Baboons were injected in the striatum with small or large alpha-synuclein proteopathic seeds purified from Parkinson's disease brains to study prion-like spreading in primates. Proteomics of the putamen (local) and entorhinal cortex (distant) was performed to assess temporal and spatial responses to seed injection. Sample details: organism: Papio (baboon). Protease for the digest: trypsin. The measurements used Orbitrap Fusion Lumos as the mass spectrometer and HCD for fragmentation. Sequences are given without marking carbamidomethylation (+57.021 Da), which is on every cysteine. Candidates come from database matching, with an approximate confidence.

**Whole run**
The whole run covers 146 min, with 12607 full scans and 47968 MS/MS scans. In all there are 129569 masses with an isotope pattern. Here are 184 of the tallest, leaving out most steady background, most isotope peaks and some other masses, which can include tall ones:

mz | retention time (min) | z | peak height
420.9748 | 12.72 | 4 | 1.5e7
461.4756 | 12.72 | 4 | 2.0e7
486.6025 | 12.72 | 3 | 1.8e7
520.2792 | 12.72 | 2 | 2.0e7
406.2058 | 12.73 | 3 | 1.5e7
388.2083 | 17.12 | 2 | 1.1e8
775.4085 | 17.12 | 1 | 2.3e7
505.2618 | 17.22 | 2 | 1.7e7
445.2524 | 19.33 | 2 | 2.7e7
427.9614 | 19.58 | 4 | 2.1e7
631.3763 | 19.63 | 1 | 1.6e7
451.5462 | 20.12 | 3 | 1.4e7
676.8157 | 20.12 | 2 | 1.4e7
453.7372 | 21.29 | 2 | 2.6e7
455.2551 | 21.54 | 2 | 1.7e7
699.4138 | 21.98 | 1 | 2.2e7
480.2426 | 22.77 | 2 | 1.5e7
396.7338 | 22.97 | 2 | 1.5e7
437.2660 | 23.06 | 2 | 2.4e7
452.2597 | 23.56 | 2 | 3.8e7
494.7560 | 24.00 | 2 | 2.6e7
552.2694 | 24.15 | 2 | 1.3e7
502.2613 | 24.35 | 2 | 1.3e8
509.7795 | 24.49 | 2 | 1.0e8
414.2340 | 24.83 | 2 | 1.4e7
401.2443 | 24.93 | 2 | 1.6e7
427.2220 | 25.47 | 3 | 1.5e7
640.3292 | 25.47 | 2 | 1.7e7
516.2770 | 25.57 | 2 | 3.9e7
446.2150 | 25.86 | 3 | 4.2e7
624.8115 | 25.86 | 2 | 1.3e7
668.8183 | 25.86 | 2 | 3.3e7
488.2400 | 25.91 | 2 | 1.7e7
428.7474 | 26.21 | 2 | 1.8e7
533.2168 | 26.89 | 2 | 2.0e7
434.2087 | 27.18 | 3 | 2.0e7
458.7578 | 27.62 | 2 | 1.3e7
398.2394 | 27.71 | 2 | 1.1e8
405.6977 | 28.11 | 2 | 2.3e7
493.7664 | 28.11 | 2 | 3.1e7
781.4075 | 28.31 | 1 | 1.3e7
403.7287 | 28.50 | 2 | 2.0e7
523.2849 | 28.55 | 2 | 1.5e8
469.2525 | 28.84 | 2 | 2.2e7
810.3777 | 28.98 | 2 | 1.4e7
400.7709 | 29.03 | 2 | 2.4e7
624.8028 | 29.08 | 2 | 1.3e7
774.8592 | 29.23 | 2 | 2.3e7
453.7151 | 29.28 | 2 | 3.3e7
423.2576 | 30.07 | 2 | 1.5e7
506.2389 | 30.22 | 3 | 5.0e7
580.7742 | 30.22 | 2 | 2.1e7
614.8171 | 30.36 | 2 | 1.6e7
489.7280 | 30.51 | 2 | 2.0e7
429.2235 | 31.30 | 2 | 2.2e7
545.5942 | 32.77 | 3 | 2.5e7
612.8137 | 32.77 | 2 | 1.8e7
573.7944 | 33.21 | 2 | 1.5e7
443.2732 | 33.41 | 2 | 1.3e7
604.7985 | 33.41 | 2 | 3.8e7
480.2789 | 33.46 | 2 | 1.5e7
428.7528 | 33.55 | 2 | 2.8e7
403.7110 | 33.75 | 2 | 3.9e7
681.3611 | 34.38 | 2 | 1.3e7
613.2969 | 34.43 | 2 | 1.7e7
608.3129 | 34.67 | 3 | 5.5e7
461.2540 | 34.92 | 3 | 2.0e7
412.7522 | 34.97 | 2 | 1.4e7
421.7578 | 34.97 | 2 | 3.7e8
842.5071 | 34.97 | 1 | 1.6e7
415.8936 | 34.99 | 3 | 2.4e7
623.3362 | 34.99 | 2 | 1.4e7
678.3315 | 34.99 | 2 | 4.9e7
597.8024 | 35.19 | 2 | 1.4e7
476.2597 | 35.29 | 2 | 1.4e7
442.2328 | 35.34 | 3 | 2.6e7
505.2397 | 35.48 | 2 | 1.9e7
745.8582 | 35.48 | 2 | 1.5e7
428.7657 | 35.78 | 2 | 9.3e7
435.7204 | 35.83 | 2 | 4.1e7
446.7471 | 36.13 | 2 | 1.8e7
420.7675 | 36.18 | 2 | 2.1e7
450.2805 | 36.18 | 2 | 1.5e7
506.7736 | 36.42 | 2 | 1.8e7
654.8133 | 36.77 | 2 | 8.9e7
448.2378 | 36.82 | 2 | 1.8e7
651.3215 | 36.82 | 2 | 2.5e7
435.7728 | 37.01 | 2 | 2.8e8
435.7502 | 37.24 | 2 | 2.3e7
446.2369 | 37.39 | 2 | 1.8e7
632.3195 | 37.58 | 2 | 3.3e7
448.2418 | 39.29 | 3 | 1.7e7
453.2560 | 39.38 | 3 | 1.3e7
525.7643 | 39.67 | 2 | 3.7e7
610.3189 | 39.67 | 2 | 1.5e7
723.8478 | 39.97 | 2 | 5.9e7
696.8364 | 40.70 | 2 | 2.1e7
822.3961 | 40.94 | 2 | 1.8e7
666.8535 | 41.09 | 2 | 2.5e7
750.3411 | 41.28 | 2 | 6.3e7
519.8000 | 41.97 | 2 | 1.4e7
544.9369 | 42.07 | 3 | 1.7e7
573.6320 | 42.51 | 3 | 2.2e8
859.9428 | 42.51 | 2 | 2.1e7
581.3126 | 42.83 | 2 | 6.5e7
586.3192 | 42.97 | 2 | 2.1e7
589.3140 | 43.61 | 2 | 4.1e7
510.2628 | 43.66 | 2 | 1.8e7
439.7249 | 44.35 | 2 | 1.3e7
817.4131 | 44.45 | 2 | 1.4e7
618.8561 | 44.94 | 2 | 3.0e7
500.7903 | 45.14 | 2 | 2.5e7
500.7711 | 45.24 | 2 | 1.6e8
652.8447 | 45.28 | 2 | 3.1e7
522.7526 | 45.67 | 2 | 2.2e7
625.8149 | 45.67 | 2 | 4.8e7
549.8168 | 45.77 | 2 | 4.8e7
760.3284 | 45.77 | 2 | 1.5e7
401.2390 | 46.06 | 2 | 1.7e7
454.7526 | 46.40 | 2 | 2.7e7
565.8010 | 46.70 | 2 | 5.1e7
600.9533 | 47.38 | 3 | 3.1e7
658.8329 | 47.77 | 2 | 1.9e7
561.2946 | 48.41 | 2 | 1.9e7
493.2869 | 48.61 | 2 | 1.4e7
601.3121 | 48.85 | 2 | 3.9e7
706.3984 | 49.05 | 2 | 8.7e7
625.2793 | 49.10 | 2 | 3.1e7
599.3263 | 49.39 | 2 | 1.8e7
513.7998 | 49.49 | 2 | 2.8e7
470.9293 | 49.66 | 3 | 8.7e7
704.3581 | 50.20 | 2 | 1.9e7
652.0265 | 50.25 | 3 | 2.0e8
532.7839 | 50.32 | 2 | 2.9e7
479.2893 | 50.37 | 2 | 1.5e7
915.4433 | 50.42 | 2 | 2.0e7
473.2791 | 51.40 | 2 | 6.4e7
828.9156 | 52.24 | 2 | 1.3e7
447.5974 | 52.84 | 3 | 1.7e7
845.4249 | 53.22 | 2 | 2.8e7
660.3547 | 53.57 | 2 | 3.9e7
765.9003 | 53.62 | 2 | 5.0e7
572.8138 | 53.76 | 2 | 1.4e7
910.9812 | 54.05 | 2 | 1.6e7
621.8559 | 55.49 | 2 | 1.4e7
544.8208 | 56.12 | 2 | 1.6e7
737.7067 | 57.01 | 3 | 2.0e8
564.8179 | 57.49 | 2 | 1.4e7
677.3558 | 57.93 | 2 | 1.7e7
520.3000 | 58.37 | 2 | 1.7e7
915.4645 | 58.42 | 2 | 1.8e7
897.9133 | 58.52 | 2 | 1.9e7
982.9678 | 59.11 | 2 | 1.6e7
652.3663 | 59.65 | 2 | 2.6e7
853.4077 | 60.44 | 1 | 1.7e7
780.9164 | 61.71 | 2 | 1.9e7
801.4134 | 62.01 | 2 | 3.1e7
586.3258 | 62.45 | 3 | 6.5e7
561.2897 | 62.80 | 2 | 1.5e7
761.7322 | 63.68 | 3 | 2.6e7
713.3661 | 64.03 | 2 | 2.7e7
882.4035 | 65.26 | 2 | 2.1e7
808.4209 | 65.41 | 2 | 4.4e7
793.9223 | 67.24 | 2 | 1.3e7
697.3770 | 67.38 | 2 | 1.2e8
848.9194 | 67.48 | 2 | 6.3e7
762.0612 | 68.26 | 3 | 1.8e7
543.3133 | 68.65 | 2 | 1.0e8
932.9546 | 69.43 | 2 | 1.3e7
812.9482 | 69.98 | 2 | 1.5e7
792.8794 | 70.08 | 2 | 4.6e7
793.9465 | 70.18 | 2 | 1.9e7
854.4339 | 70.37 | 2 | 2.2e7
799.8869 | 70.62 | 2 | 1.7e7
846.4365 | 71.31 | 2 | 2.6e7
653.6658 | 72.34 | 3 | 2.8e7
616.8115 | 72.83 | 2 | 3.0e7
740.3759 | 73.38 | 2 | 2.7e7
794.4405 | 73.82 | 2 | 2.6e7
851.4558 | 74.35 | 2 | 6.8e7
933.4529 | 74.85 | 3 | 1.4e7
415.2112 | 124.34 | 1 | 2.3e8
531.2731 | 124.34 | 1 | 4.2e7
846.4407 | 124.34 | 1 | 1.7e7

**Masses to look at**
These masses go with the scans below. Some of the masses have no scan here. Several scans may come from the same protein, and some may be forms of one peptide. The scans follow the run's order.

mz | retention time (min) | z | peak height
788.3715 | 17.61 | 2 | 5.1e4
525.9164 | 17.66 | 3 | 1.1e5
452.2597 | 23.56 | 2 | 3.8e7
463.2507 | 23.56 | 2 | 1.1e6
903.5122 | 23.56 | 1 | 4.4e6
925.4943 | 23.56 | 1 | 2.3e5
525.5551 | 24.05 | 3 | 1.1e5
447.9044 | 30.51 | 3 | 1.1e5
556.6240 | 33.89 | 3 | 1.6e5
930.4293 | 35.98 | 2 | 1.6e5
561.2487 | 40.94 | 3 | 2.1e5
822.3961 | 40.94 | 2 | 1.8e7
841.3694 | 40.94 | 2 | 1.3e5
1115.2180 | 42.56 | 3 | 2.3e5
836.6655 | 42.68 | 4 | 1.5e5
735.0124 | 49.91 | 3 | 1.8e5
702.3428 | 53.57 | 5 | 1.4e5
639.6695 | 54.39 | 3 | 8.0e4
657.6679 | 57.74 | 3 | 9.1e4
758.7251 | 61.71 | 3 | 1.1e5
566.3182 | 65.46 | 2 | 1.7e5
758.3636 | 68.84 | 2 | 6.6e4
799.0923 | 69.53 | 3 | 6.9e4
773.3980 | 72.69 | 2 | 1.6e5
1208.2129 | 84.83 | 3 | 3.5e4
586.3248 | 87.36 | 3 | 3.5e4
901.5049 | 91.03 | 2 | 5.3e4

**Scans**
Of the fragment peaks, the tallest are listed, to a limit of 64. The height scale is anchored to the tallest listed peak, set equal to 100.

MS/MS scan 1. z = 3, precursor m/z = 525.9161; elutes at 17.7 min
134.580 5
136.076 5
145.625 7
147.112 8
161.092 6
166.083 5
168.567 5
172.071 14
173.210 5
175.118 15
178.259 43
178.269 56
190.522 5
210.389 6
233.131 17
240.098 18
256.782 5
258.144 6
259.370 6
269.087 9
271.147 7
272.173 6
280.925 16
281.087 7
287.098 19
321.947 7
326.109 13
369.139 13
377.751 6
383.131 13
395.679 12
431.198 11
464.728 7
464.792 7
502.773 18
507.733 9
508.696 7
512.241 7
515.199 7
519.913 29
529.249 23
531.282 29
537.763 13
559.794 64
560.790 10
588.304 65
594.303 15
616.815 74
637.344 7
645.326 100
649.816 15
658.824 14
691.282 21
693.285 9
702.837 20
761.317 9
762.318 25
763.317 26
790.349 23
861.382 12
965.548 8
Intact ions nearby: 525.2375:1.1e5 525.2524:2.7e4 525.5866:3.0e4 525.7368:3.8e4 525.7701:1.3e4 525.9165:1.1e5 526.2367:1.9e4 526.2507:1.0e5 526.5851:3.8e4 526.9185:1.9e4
Interpretation: GGGDGGGGGGGRPNPGPPR
Estimated confidence: secure, 99%
Source protein: APC membrane recruitment protein 2 (AMER2, A0A096N0C8, Papio anubis)
Annotated peaks: 175.118 y1, 272.173 y2, 637.344 y6, 502.773 y10^2, 531.282 y11^2, 559.794 y12^2, 588.304 y13^2, 616.815 y14^2, 645.326 y15^2, 702.837 y16^2, 172.071 b3, 287.098 b4, 269.087 b4-18, 326.109 b5-18, 383.131 b6-18, 519.913 prec-18^3

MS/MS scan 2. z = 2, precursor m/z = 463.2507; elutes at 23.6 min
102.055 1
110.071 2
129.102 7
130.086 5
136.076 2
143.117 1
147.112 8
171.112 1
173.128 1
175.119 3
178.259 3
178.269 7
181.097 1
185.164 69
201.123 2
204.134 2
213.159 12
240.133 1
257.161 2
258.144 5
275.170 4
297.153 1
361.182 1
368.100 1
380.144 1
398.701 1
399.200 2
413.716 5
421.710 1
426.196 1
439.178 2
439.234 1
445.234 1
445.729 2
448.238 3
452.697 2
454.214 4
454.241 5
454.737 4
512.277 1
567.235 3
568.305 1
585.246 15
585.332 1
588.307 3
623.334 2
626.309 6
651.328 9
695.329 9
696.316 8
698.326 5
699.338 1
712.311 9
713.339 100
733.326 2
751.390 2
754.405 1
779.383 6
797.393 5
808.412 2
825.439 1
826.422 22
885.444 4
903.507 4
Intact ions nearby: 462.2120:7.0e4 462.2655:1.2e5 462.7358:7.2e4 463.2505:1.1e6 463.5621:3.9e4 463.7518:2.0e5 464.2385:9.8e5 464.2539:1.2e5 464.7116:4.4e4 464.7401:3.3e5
Interpretation: VISSIEQK, carrying a sodium ion in place of a proton (+21.982 Da) at an undetermined site
Estimated confidence: probable, 90%
Source protein: Tyrosine 3-monooxygenase/tryptophan 5-monooxygenase activation protein gamma (YWHAG, A0A096NJN7, Papio anubis)
Annotated peaks: 147.112 y1, 275.170 y2, 426.196 y3, 626.309 y5, 713.339 y6, 826.422 y7, 413.716 y7^2, 213.159 b2, 651.328 b6, 779.383 b7, 129.102 y1-18, 130.086 y1-17, 257.161 y2-18, 258.144 y2-17, 695.329 y6-18, 696.316 y6-17, 808.412 y7-18, 185.164 a2, 623.334 a6, 751.390 a7, 454.241 prec-18^2, 454.737 prec-17^2, 173.128 internal IS-28, 201.123 internal IS, 439.178 internal SSIE(+21.98)

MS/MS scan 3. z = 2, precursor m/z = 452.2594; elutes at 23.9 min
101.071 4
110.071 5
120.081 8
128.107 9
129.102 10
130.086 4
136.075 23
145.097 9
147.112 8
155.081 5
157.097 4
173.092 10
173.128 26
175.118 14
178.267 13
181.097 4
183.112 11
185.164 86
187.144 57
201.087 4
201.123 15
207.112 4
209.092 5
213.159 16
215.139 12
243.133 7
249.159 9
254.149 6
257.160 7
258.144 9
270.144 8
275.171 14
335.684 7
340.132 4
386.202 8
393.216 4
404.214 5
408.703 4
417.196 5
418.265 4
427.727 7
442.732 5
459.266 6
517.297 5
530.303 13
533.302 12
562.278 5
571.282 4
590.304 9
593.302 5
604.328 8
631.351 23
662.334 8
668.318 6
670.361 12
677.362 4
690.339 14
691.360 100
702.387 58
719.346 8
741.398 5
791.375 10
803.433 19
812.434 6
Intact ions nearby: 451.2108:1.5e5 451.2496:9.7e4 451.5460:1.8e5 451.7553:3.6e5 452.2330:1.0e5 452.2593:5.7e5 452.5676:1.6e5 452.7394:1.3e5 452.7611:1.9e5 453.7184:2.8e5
Against scan 2, this peptide measures about 21.98 Da lighter. The peaks in common include that scan's b2, y1 and y2. Moved by the same mass: scan 2's y3 to 404.214, y5 to 604.328, y6 to 691.360.
Interpretation: VISSIEQK
Estimated confidence: probable, 95%
Source protein: Tyrosine 3-monooxygenase/tryptophan 5-monooxygenase activation protein gamma (YWHAG, A0A096NJN7, Papio anubis)
Annotated peaks: 147.112 y1, 275.171 y2, 404.214 y3, 517.297 y4, 604.328 y5, 691.360 y6, 213.159 b2, 129.102 y1-18, 130.086 y1-17, 257.160 y2-18, 258.144 y2-17, 386.202 y3-18, 185.164 a2, 417.196 internal SSIE, 101.071 imm(Q)
Probable second peptide in the scan: TIEAEAAHGTVTR, charge 3, m/z 452.57; its peaks: 175.118 y1, 215.139 b2, 533.302 y5, 670.361 y6, 741.398 y7, 812.434 y8

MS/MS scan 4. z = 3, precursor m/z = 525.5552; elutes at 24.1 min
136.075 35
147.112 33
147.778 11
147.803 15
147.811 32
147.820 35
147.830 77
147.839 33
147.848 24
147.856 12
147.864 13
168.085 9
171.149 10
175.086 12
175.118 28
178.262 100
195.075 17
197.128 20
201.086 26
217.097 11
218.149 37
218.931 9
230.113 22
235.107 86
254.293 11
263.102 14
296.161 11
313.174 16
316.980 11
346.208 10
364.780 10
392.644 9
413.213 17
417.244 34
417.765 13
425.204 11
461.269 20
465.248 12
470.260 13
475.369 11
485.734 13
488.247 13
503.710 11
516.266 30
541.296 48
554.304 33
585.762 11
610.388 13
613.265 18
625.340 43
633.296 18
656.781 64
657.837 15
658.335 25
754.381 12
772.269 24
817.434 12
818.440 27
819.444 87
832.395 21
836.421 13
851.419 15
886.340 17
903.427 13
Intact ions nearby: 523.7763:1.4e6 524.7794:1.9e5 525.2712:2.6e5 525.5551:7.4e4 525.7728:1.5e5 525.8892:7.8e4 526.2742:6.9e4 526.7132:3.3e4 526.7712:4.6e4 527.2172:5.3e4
Interpretation: DFSGNESCHPPEAK
Estimated confidence: probable, 90%
Source protein: Septin 4 (SEPTIN4, A0A2I3MU17, Papio anubis)
Annotated peaks: 147.112 y1, 218.149 y2, 541.296 y5, 613.265 y11^2, 656.781 y12^2, 263.102 b2, 235.107 a2

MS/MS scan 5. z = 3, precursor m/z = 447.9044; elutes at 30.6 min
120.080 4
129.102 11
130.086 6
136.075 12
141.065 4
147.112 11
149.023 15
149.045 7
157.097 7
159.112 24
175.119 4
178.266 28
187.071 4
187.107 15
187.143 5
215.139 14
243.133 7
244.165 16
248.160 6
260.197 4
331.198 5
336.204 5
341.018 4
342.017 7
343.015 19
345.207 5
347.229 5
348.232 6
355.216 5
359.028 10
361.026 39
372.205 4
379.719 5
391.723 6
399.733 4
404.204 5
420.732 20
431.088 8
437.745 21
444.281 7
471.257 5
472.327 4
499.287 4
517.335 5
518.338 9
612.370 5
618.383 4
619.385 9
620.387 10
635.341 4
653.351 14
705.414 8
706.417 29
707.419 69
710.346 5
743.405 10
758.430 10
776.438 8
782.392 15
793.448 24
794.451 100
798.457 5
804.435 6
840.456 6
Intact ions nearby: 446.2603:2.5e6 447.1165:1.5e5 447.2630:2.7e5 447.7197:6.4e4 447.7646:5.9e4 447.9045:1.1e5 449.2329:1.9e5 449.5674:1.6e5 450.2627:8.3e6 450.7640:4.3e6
Interpretation: ADTLTPPEVDRK
Estimated confidence: probable, 90%
Source protein: Septin 4 (SEPTIN4, A0A2I3MU17, Papio anubis)
Annotated peaks: 147.112 y1, 743.405 y6, 372.205 y6^2, 840.456 y7, 420.732 y7^2, 471.257 y8^2, 187.071 b2, 129.102 y1-18, 130.086 y1-17

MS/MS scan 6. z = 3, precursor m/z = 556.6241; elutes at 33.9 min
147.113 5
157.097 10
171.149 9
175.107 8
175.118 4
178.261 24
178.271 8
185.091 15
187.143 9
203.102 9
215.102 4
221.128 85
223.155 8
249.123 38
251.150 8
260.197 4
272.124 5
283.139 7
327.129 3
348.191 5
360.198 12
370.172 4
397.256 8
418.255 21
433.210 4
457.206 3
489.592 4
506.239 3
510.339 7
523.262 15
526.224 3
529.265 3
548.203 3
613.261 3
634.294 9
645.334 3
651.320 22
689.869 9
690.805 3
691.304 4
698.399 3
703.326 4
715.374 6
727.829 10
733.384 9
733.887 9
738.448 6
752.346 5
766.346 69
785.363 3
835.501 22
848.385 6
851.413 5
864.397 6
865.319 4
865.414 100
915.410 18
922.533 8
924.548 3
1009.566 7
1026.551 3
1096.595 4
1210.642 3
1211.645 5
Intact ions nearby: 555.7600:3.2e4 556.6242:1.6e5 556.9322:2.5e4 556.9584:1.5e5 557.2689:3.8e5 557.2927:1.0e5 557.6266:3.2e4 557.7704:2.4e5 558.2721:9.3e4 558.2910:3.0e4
Interpretation: TTSPANSSSPEVIHLK
Estimated confidence: secure, 99%
Source protein: Diacylglycerol kinase (DGKB, A0A096N1I6, Papio anubis)
Annotated peaks: 147.113 y1, 260.197 y2, 397.256 y3, 510.339 y4, 738.448 y6, 835.501 y7, 418.255 y7^2, 922.533 y8, 1009.566 y9, 1096.595 y10, 1210.642 y11, 689.869 y13^2, 733.384 y14^2, 203.102 b2, 185.091 b2-18, 272.124 b3-18, 175.107 a2, 283.139 internal PAN, 370.172 internal SPAN, 457.206 internal PANSS, 733.887 y14^2 13C
Probable second peptide in the scan: TFVDQYGQR, charge 2, m/z 557.27; its peaks: 175.118 y1, 249.123 b2, 348.191 b3, 360.198 y3, 523.262 y4, 651.320 y5, 766.346 y6, 865.414 y7

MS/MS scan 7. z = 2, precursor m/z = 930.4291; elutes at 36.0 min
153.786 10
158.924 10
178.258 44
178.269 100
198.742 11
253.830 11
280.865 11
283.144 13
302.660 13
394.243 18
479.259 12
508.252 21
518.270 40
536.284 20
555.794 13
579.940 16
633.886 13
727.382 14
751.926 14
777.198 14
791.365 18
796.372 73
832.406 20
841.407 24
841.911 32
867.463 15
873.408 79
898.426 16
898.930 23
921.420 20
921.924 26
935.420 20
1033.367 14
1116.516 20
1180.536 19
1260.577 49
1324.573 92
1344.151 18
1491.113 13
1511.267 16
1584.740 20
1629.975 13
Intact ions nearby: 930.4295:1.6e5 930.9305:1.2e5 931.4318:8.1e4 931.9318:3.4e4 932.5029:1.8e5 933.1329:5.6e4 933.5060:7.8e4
Interpretation: GGPGPGLGSGSTSGPADSVM(+15.99)R
Estimated confidence: probable, 90%
Source protein: Microtubule associated protein 6 (MAP6, A0A8I5NZJ8, Papio anubis)
Annotated peaks: 508.252 y4, 791.365 y7, 935.420 y9, 1180.536 y12, 1324.573 y14, 796.372 y17^2, 873.408 y19^2, 536.284 b7, 1260.577 y14-64, 841.407 y19-64^2, 518.270 b7-18, 898.426 prec-64^2, 921.420 prec-18^2, 921.924 prec-17^2, 479.259 internal PGPGLG, 841.911 y19-64^2 13C, 898.930 prec-64^2 13C

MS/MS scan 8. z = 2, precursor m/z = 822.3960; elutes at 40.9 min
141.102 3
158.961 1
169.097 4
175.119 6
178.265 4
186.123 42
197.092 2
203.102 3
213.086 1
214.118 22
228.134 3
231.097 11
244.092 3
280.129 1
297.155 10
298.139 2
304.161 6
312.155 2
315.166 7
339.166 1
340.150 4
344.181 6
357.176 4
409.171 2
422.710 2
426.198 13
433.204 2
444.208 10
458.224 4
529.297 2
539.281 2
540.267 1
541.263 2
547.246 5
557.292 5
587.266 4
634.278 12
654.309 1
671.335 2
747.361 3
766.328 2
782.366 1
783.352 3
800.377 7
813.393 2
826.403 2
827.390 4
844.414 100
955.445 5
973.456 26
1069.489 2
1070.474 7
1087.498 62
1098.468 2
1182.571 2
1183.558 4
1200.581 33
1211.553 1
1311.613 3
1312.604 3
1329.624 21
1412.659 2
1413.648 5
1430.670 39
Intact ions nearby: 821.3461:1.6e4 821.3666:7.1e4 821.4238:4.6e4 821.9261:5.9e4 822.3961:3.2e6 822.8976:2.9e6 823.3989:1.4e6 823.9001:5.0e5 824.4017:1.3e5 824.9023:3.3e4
Interpretation: NVTELNEPLSNEER
Estimated confidence: secure, 99%
Source protein: Tyrosine 3-monooxygenase/tryptophan 5-monooxygenase activation protein gamma (YWHAG, A0A096NJN7, Papio anubis)
Annotated peaks: 175.119 y1, 304.161 y2, 433.204 y3, 547.246 y4, 634.278 y5, 747.361 y6, 844.414 y7, 422.710 y7^2, 973.456 y8, 1087.498 y9, 1200.581 y10, 1329.624 y11, 1430.670 y12, 214.118 b2, 315.166 b3, 444.208 b4, 557.292 b5, 671.335 b6, 800.377 b7, 826.403 y7-18, 827.390 y7-17, 955.445 y8-18, 1069.489 y9-18, 1070.474 y9-17, 1182.571 y10-18, 1183.558 y10-17, 1311.613 y11-18, 1312.604 y11-17, 1412.659 y12-18, 1413.648 y12-17, 197.092 b2-17, 297.155 b3-18, 298.139 b3-17, 426.198 b4-18, 539.281 b5-18, 540.267 b5-17, 654.309 b6-17, 782.366 b7-18, 783.352 b7-17, 186.123 a2, 529.297 a5, 813.393 prec-18^2, 203.102 internal TE-28, 213.086 internal TE-18, 228.134 internal LN, 231.097 internal TE, 244.092 internal NE, 339.166 internal ELN-18, 344.181 internal TEL, 357.176 internal ELN, 458.224 internal TELN, 541.263 internal PLSNE

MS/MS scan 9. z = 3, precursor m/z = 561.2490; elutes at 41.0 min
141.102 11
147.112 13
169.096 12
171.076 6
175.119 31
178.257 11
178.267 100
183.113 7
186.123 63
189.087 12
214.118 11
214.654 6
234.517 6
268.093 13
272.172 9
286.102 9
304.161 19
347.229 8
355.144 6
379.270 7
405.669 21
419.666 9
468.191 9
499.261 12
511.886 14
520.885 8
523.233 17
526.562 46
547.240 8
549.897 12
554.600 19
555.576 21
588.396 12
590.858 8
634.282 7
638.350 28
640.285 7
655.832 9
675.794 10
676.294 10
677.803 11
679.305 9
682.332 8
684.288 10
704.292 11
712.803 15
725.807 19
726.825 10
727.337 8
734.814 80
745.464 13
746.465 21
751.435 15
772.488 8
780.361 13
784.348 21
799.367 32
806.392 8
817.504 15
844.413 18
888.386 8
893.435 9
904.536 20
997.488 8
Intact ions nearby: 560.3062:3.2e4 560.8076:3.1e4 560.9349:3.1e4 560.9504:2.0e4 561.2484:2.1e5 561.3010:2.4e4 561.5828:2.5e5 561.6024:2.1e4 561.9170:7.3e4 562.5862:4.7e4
Compared with scan 8, the neutral mass is about 37.95 Da heavier. Shared peaks include that scan's b2, y1, y2, y4, y5 and y7.
Interpretation: NVTELNEPLSNEER, carrying a calcium ion in place of two protons (+37.947 Da) at an undetermined site
Estimated confidence: probable, 90%
Source protein: Tyrosine 3-monooxygenase/tryptophan 5-monooxygenase activation protein gamma (YWHAG, A0A096NJN7, Papio anubis)
Annotated peaks: 175.119 y1, 304.161 y2, 547.240 y4, 634.282 y5, 844.413 y7, 684.288 y11^2, 734.814 y12^2, 784.348 y13^2, 523.233 y13^3, 214.118 b2, 725.807 y12-18^2, 186.123 a2, 555.576 prec-17^3

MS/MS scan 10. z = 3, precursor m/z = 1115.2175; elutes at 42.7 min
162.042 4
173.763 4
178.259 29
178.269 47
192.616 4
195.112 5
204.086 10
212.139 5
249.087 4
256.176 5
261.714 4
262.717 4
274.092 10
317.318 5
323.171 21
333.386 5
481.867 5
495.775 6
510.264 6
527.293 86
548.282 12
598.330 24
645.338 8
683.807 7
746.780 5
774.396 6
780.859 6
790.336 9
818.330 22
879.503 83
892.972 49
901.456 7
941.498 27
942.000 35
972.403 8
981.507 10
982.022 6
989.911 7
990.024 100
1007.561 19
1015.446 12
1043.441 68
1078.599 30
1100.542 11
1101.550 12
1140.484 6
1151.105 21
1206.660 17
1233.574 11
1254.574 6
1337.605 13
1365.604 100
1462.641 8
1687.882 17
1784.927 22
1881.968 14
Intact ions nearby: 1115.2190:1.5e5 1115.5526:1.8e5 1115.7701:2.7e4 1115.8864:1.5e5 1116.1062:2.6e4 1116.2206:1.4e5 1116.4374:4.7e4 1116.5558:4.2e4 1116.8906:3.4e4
Interpretation: YSEATEHPGAPPQPPPPQQQQAQPALAPPSAR
Estimated confidence: probable, 90%
Source protein: Microtubule associated protein 6 (MAP6, A0A8I5NZJ8, Papio anubis)
Annotated peaks: 527.293 y5, 598.330 y6, 879.503 y9, 1007.561 y10, 1078.599 y11, 1206.660 y12, 1687.882 y16, 1784.927 y17, 892.972 y17^2, 941.498 y18^2, 990.024 y19^2, 1151.105 y22^2, 818.330 b7, 972.403 b9, 1043.441 b10, 1140.484 b11, 1365.604 b13, 510.264 y5-17, 495.775 y10-17^2, 981.507 y19-17^2, 790.336 a7, 1015.446 a10, 1337.605 a13, 195.112 internal PP, 323.171 internal PPQ, 548.282 internal PPPQQ, 645.338 internal PPPPQQ, 942.000 y18^2 13C

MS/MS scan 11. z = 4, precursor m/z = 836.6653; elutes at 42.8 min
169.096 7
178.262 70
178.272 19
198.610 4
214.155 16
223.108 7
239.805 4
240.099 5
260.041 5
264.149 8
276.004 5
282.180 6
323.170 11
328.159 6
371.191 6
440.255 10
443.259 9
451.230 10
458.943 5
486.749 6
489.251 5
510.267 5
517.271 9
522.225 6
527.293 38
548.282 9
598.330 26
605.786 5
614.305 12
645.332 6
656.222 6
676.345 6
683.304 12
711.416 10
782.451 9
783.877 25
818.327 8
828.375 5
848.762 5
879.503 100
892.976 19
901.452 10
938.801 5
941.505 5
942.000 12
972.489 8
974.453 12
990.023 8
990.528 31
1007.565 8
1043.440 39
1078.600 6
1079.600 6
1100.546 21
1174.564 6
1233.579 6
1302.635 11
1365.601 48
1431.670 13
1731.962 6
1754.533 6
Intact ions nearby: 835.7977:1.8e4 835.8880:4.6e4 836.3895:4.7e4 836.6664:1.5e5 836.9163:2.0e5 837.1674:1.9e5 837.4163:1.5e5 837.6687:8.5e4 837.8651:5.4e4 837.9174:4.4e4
Same neutral mass as scan 10, in a different charge state and at about the same time. Recurring here: scan 10's y5, y6, y9, y10, y11, y17^2, y18^2 and y19^2.
Interpretation: YSEATEHPGAPPQPPPPQQQQAQPALAPPSAR
Estimated confidence: probable, 90%
Source protein: Microtubule associated protein 6 (MAP6, A0A8I5NZJ8, Papio anubis)
Annotated peaks: 527.293 y5, 264.149 y5^2, 598.330 y6, 711.416 y7, 782.451 y8, 879.503 y9, 440.255 y9^2, 1007.565 y10, 1078.600 y11, 892.976 y17^2, 941.505 y18^2, 990.023 y19^2, 818.327 b7, 1043.440 b10, 522.225 b10^2, 1365.601 b13, 683.304 b13^2, 510.267 y5-17, 990.528 y10-17, 223.108 a2, 169.096 internal AP, 282.180 internal PAL, 323.170 internal PPQ, 328.159 internal QQA, 451.230 internal PPQQ, 548.282 internal PPPQQ, 645.332 internal PPPPQQ, 676.345 internal PPPQQQ, 1079.600 y11 13C

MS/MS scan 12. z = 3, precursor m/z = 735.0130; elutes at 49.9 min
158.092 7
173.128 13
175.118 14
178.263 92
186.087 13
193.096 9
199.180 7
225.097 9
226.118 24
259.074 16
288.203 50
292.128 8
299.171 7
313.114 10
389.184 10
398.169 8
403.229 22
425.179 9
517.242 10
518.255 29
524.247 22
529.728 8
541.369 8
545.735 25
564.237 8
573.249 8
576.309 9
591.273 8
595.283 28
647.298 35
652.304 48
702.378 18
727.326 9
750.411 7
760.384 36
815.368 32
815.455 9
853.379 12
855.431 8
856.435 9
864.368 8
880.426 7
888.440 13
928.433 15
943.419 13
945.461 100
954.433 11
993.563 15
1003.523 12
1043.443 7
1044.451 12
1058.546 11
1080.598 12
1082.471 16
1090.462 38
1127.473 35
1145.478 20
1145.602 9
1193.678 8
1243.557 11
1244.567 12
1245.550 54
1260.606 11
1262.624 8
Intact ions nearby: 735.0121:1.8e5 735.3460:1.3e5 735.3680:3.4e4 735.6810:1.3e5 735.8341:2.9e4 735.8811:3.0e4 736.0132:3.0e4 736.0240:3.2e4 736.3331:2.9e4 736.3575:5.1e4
Interpretation: HSAEVAGYQDSIGQLEN(+0.98)DLR
Estimated confidence: secure, 99%
Source protein: Vimentin (INA, A0A096P6G7, Papio anubis)
Annotated peaks: 175.118 y1, 288.203 y2, 403.229 y3, 518.255 y4, 647.298 y5, 760.384 y6, 888.440 y7, 945.461 y8, 1058.546 y9, 1260.606 y11, 225.097 b2, 425.179 b4, 524.247 b5, 595.283 b6, 652.304 b7, 815.368 b8, 943.419 b9, 529.728 b10^2, 1145.478 b11, 573.249 b11^2, 158.092 y1-17, 928.433 y8-17, 1127.473 b11-18, 564.237 b11-18^2, 186.087 internal GQ, 292.128 internal YQ, 299.171 internal IGQ

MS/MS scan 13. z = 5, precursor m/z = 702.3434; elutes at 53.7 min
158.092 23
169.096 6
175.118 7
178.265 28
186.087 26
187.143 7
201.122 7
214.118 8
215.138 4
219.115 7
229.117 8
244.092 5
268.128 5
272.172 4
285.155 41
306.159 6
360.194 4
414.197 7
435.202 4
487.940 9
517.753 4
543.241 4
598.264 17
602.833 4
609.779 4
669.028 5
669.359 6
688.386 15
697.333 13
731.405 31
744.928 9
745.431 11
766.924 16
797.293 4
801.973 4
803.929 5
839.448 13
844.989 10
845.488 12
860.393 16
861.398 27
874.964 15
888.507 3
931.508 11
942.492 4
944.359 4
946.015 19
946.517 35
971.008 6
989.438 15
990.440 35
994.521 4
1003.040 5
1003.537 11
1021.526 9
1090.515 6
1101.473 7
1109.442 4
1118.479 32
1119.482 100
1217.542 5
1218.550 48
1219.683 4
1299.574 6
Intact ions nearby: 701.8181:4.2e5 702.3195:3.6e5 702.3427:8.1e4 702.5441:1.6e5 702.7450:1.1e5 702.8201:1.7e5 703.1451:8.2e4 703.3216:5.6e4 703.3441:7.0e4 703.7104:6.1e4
Interpretation: VEGDTCSLNEFTITGSTYAPIGEVHKDDKPVK
Estimated confidence: uncertain, 60%
Source protein: Calcium-transporting ATPase (ATP2A2, A0A2I3LTI8, Papio anubis), if the peptide is right
Annotated peaks: 731.405 y13^2, 487.940 y13^3, 766.924 y14^2, 942.492 y17^2, 971.008 y18^2, 1021.526 y19^2, 229.117 b2, 839.448 y15-18^2, 268.128 b3-18, 201.122 a2
Probable second peptide in the scan: NAVEEYVYEMR, charge 2, m/z 701.82; its peaks: 175.118 y1, 186.087 b2, 285.155 b3, 306.159 y2, 414.197 b4, 435.202 y3, 543.241 b5, 598.264 y4, 697.333 y5, 860.393 y6, 989.438 y7, 1118.479 y8, 1217.542 y9

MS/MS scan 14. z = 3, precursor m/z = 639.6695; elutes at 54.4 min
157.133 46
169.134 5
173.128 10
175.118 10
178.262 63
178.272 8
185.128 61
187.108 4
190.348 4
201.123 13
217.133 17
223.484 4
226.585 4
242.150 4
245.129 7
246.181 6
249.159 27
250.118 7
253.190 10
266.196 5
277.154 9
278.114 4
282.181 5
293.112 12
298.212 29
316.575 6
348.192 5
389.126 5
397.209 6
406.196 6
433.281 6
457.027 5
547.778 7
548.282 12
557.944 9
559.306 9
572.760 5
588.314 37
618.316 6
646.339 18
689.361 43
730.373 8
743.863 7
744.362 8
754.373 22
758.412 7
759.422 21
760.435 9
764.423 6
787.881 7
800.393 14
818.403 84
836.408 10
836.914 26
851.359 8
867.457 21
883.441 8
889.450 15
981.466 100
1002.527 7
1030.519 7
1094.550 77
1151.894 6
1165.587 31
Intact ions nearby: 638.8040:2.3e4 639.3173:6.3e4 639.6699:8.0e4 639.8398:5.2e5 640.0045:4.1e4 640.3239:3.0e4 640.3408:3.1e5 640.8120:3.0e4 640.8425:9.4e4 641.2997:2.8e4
Interpretation: GGDKPALDLYQLSPSEVK
Estimated confidence: probable, 90%
Source protein: Phosphorylase b kinase regulatory subunit (PHKB, A0A2I3LIY6, Papio anubis)
Annotated peaks: 246.181 y2, 559.306 y5, 646.339 y6, 759.422 y7, 754.373 b8, 867.457 b9, 1030.519 b10, 836.408 b16^2, 1002.527 a10
Probable second peptide in the scan: IALYETPTGWK, charge 2, m/z 639.84; its peaks: 185.128 b2, 298.212 b3, 588.314 y5, 689.361 y6, 818.403 y7, 981.466 y8, 1094.550 y9, 1165.587 y10

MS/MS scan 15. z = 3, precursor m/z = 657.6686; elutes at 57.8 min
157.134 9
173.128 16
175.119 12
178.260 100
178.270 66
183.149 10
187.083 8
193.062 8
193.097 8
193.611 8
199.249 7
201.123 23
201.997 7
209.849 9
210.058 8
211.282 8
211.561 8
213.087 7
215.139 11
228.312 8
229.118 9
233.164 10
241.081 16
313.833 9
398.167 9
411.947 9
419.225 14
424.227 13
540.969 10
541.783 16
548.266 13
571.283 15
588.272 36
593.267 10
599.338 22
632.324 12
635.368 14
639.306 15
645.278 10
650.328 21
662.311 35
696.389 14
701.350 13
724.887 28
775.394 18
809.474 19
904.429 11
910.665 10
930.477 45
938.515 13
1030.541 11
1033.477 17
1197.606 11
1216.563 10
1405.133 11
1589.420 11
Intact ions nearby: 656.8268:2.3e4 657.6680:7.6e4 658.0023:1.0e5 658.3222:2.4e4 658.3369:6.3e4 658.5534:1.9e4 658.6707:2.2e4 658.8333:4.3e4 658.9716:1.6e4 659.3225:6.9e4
Interpretation: DLKLEPLEEEINEGNTK
Estimated confidence: secure, 99%
Source protein: N-terminal EF-hand calcium-binding protein 1 (NECAB1, A0A096N1L9, Papio anubis)
Annotated peaks: 419.225 y4, 548.266 y5, 662.311 y6, 775.394 y7, 904.429 y8, 1033.477 y9, 229.118 b2, 599.338 b5, 696.389 b6, 809.474 b7, 938.515 b8, 645.278 y6-17, 201.123 a2

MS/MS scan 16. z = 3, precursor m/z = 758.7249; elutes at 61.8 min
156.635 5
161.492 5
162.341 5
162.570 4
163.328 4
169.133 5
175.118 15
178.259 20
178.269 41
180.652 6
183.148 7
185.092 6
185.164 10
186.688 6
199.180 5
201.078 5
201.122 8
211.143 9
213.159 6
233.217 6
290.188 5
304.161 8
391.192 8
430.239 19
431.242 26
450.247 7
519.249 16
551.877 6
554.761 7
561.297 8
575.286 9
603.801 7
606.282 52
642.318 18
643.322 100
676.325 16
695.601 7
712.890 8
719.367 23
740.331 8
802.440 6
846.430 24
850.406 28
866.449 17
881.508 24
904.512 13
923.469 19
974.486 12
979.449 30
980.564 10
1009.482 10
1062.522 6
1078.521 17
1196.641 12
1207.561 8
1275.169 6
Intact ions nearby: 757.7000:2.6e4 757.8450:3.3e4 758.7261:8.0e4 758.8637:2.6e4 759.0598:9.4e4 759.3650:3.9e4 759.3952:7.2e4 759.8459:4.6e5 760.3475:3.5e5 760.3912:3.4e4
Interpretation: VLSKPAEGVVSEVEMLSSQER
Estimated confidence: secure, 99%
Source protein: A-kinase anchoring protein 12 (AKAP12, A0A2I3LMR5, Papio anubis)
Annotated peaks: 175.118 y1, 304.161 y2, 519.249 y4, 606.282 y5, 719.367 y6, 850.406 y7, 979.449 y8, 1078.521 y9, 1207.561 y10, 213.159 b2, 881.508 b9, 980.564 b10, 1196.641 b12, 712.890 b14^2, 185.164 a2

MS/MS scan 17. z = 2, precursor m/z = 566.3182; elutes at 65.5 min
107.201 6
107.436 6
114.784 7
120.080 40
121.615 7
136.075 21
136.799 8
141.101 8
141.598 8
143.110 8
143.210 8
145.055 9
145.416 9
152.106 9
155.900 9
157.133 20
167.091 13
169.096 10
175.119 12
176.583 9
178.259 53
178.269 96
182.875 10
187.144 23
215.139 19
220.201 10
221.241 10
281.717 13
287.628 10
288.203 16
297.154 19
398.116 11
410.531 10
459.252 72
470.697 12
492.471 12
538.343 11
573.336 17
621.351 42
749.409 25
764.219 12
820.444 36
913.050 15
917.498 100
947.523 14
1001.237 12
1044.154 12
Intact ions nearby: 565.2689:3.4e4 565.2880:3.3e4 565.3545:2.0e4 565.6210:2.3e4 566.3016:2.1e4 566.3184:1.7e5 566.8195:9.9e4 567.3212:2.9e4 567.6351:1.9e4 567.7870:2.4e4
Interpretation: LTPAQWFLR
Estimated confidence: secure, 99%
Source protein: Sphingosine 1-phosphate receptor 1 (S1PR1, A0A8I5NAG1, Papio anubis)
Annotated peaks: 175.119 y1, 288.203 y2, 621.351 y4, 749.409 y5, 820.444 y6, 917.498 y7, 459.252 y7^2, 215.139 b2, 187.144 a2, 141.101 internal PA-28, 169.096 internal PA, 297.154 internal PAQ, 120.080 imm(F)

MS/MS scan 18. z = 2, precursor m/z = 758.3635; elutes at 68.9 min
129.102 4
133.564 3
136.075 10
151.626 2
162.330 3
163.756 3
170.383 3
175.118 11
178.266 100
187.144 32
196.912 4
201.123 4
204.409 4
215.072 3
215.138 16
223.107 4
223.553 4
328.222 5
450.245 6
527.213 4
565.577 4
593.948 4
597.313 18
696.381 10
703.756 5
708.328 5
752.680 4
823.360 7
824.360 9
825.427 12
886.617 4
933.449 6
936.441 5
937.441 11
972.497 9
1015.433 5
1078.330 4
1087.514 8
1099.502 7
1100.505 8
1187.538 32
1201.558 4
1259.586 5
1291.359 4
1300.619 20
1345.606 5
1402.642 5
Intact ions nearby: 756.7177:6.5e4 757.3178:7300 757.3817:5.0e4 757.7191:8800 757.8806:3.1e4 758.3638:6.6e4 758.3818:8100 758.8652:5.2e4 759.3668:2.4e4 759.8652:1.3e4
Interpretation: LGSGNDFEVFFQR
Estimated confidence: secure, 99%
Source protein: glutamate carboxypeptidase II (FOLH1, A0A8I5NYM5, Papio anubis)
Annotated peaks: 175.118 y1, 450.245 y3, 597.313 y4, 696.381 y5, 825.427 y6, 972.497 y7, 1087.514 y8, 1201.558 y9, 1345.606 y11, 1402.642 y12, 527.213 b6-17

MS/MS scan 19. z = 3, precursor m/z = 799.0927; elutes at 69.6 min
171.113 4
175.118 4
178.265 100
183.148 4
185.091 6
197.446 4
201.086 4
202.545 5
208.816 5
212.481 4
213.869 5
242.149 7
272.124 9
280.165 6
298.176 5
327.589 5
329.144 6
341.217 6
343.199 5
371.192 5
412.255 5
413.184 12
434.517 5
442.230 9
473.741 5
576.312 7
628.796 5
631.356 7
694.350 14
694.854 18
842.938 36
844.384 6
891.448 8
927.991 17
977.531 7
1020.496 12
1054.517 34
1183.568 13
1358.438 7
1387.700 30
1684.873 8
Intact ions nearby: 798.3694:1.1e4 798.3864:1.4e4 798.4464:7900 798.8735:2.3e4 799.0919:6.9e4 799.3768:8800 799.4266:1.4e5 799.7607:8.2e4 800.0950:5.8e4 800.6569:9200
Interpretation: GIAEAVGLPSIPVHPIGYYDAQK
Estimated confidence: probable, 90%
Source protein: glutamate carboxypeptidase II (FOLH1, A0A8I5NYM5, Papio anubis)
Annotated peaks: 844.384 y7, 1054.517 y9, 1387.700 y12, 694.350 y12^2, 1684.873 y15, 842.938 y15^2, 927.991 y17^2, 977.531 y18^2, 171.113 b2, 242.149 b3, 371.192 b4, 442.230 b5, 343.199 a4, 272.124 internal AEA, 280.165 internal LPS-18, 298.176 internal LPS, 341.217 internal AVGL, 631.356 internal PSIPVH, 694.854 y12^2 13C

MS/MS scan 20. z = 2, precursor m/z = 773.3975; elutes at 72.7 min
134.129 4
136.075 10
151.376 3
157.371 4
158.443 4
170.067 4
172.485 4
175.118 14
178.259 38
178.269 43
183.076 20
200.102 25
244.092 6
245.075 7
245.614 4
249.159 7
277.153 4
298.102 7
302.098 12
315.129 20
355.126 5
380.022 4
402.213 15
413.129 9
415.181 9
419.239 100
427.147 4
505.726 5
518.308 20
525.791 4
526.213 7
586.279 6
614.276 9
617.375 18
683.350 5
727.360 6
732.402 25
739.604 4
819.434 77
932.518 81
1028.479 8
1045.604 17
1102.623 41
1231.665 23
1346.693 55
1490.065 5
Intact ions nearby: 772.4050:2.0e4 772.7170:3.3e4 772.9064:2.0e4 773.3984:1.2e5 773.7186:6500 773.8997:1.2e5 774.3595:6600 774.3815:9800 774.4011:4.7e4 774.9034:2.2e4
Interpretation: AQDEGLLSDVVPFR
Estimated confidence: secure, 99%
Source protein: Trifunctional enzyme subunit beta, mitochondrial (HADHB, A0A2I3MBU6, Papio anubis)
Annotated peaks: 175.118 y1, 419.239 y3, 518.308 y4, 617.375 y5, 732.402 y6, 819.434 y7, 932.518 y8, 1045.604 y9, 1102.623 y10, 1231.665 y11, 1346.693 y12, 200.102 b2, 315.129 b3, 614.276 b6, 727.360 b7, 1028.479 b10, 402.213 y3-17, 183.076 b2-17, 298.102 b3-17, 427.147 b4-17, 586.279 a6, 244.092 internal QD, 245.075 internal DE, 302.098 internal DEG, 415.181 internal DEGL

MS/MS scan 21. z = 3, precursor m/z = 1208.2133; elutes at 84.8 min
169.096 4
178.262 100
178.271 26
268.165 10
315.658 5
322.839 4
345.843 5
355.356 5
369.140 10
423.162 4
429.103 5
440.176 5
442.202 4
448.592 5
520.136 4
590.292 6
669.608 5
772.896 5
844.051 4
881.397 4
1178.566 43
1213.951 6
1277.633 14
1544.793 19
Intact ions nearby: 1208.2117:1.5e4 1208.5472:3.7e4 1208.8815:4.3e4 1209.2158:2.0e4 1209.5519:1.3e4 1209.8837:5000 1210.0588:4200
Interpretation: (-17.03)-QEQAPVEDAGPAGANEDDSDVPAVVPLSEYDAVER
Estimated confidence: uncertain, 60%
Source protein: A-kinase anchoring protein 12 (AKAP12, A0A2I3LMR5, Papio anubis), if the peptide is right
Annotated peaks: 881.397 y7, 1178.566 y10, 1277.633 y11, 1544.793 y14, 772.896 y14^2, 369.140 b3, 440.176 b4, 268.165 internal APV

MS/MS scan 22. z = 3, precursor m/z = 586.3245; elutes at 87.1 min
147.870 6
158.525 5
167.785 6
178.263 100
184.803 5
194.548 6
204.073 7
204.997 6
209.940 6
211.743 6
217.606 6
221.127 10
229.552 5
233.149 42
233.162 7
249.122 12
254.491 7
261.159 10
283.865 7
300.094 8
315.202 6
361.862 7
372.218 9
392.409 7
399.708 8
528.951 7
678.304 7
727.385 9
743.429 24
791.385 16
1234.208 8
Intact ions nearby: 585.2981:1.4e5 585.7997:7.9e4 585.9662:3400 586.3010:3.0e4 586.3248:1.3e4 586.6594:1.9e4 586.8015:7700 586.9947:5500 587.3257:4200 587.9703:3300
Interpretation: no peptide assigned

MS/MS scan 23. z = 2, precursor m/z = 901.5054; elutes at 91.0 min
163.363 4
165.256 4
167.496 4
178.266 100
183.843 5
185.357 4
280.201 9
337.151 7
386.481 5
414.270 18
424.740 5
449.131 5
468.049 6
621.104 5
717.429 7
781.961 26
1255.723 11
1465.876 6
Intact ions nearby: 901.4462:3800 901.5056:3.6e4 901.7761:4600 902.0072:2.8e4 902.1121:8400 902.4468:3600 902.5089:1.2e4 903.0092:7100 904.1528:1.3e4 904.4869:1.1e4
Interpretation: (-17.03)-QQPPLGPSSSLLSLPGLK
Estimated confidence: uncertain, 60%
Source protein: TBC1 domain family member 10B (TBC1D10B, A0A096NMI3, Papio anubis), if the peptide is right
Annotated peaks: 414.270 y4, 1255.723 y13, 1465.876 y15, 781.961 y16^2, 337.151 b3

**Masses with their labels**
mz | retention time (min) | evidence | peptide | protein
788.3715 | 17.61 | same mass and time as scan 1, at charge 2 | GGGDGGGGGGGRPNPGPPR | AMER2
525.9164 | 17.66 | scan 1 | GGGDGGGGGGGRPNPGPPR | AMER2
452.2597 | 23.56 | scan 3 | VISSIEQK | YWHAG
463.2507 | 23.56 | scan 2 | VISSIEQK + a sodium ion in place of a proton (+21.982 Da) (site open) | YWHAG
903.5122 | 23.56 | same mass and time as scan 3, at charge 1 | VISSIEQK | YWHAG
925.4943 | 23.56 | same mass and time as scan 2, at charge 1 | VISSIEQK plus a sodium ion in place of a proton (+21.982 Da), site not determined | YWHAG
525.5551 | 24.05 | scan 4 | DFSGNESCHPPEAK | SEPTIN4
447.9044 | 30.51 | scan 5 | ADTLTPPEVDRK | SEPTIN4
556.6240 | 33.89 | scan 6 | TTSPANSSSPEVIHLK | DGKB
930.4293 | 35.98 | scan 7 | GGPGPGLGSGSTSGPADSVM(+15.99)R | MAP6
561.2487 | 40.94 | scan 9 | NVTELNEPLSNEER and a calcium ion in place of two protons (+37.947 Da), position not fixed by the fragments | YWHAG
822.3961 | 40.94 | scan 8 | NVTELNEPLSNEER | YWHAG
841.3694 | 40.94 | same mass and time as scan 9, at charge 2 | NVTELNEPLSNEER + a calcium ion in place of two protons (+37.947 Da) (site open) | YWHAG
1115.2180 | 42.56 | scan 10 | YSEATEHPGAPPQPPPPQQQQAQPALAPPSAR | MAP6
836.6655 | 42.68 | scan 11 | YSEATEHPGAPPQPPPPQQQQAQPALAPPSAR | MAP6
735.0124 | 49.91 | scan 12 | HSAEVAGYQDSIGQLEN(+0.98)DLR | INA
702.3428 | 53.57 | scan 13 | VEGDTCSLNEFTITGSTYAPIGEVHKDDKPVK (uncertain) | ATP2A2, if the peptide is right
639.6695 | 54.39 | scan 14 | GGDKPALDLYQLSPSEVK | PHKB
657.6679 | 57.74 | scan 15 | DLKLEPLEEEINEGNTK | NECAB1
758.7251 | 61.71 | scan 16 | VLSKPAEGVVSEVEMLSSQER | AKAP12
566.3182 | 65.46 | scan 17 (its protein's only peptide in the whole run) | LTPAQWFLR | S1PR1 (rests on one peptide)
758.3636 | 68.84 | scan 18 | LGSGNDFEVFFQR | FOLH1
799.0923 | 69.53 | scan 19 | GIAEAVGLPSIPVHPIGYYDAQK | FOLH1
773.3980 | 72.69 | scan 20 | AQDEGLLSDVVPFR | HADHB
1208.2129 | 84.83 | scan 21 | (-17.03)-QEQAPVEDAGPAGANEDDSDVPAVVPLSEYDAVER (uncertain) | AKAP12, if the peptide is right
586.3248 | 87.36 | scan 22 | not assigned | -
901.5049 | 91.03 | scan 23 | (-17.03)-QQPPLGPSSSLLSLPGLK (uncertain) | TBC1D10B, if the peptide is right

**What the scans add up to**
- Scans 2, 3, 8 and 9: 2 peptides of Tyrosine 3-monooxygenase/tryptophan 5-monooxygenase activation protein gamma (YWHAG, A0A096NJN7, Papio anubis). These scans cover residues 29-42 and 62-69 of its 247 residues.
- Scans 4 and 5: 2 peptides of Septin 4 (SEPTIN4, A0A2I3MU17, Papio anubis). These scans cover residues 557-570 and 808-819 of its 995 residues.
- Scans 7, 10 and 11: 2 peptides of Microtubule associated protein 6 (MAP6, A0A8I5NZJ8, Papio anubis). These scans cover residues 33-64 and 103-123 of its 792 residues.
- Scans 18 and 19: 2 peptides of glutamate carboxypeptidase II (FOLH1, A0A8I5NYM5, Papio anubis). These scans cover residues 282-304 and 515-527 of its 750 residues.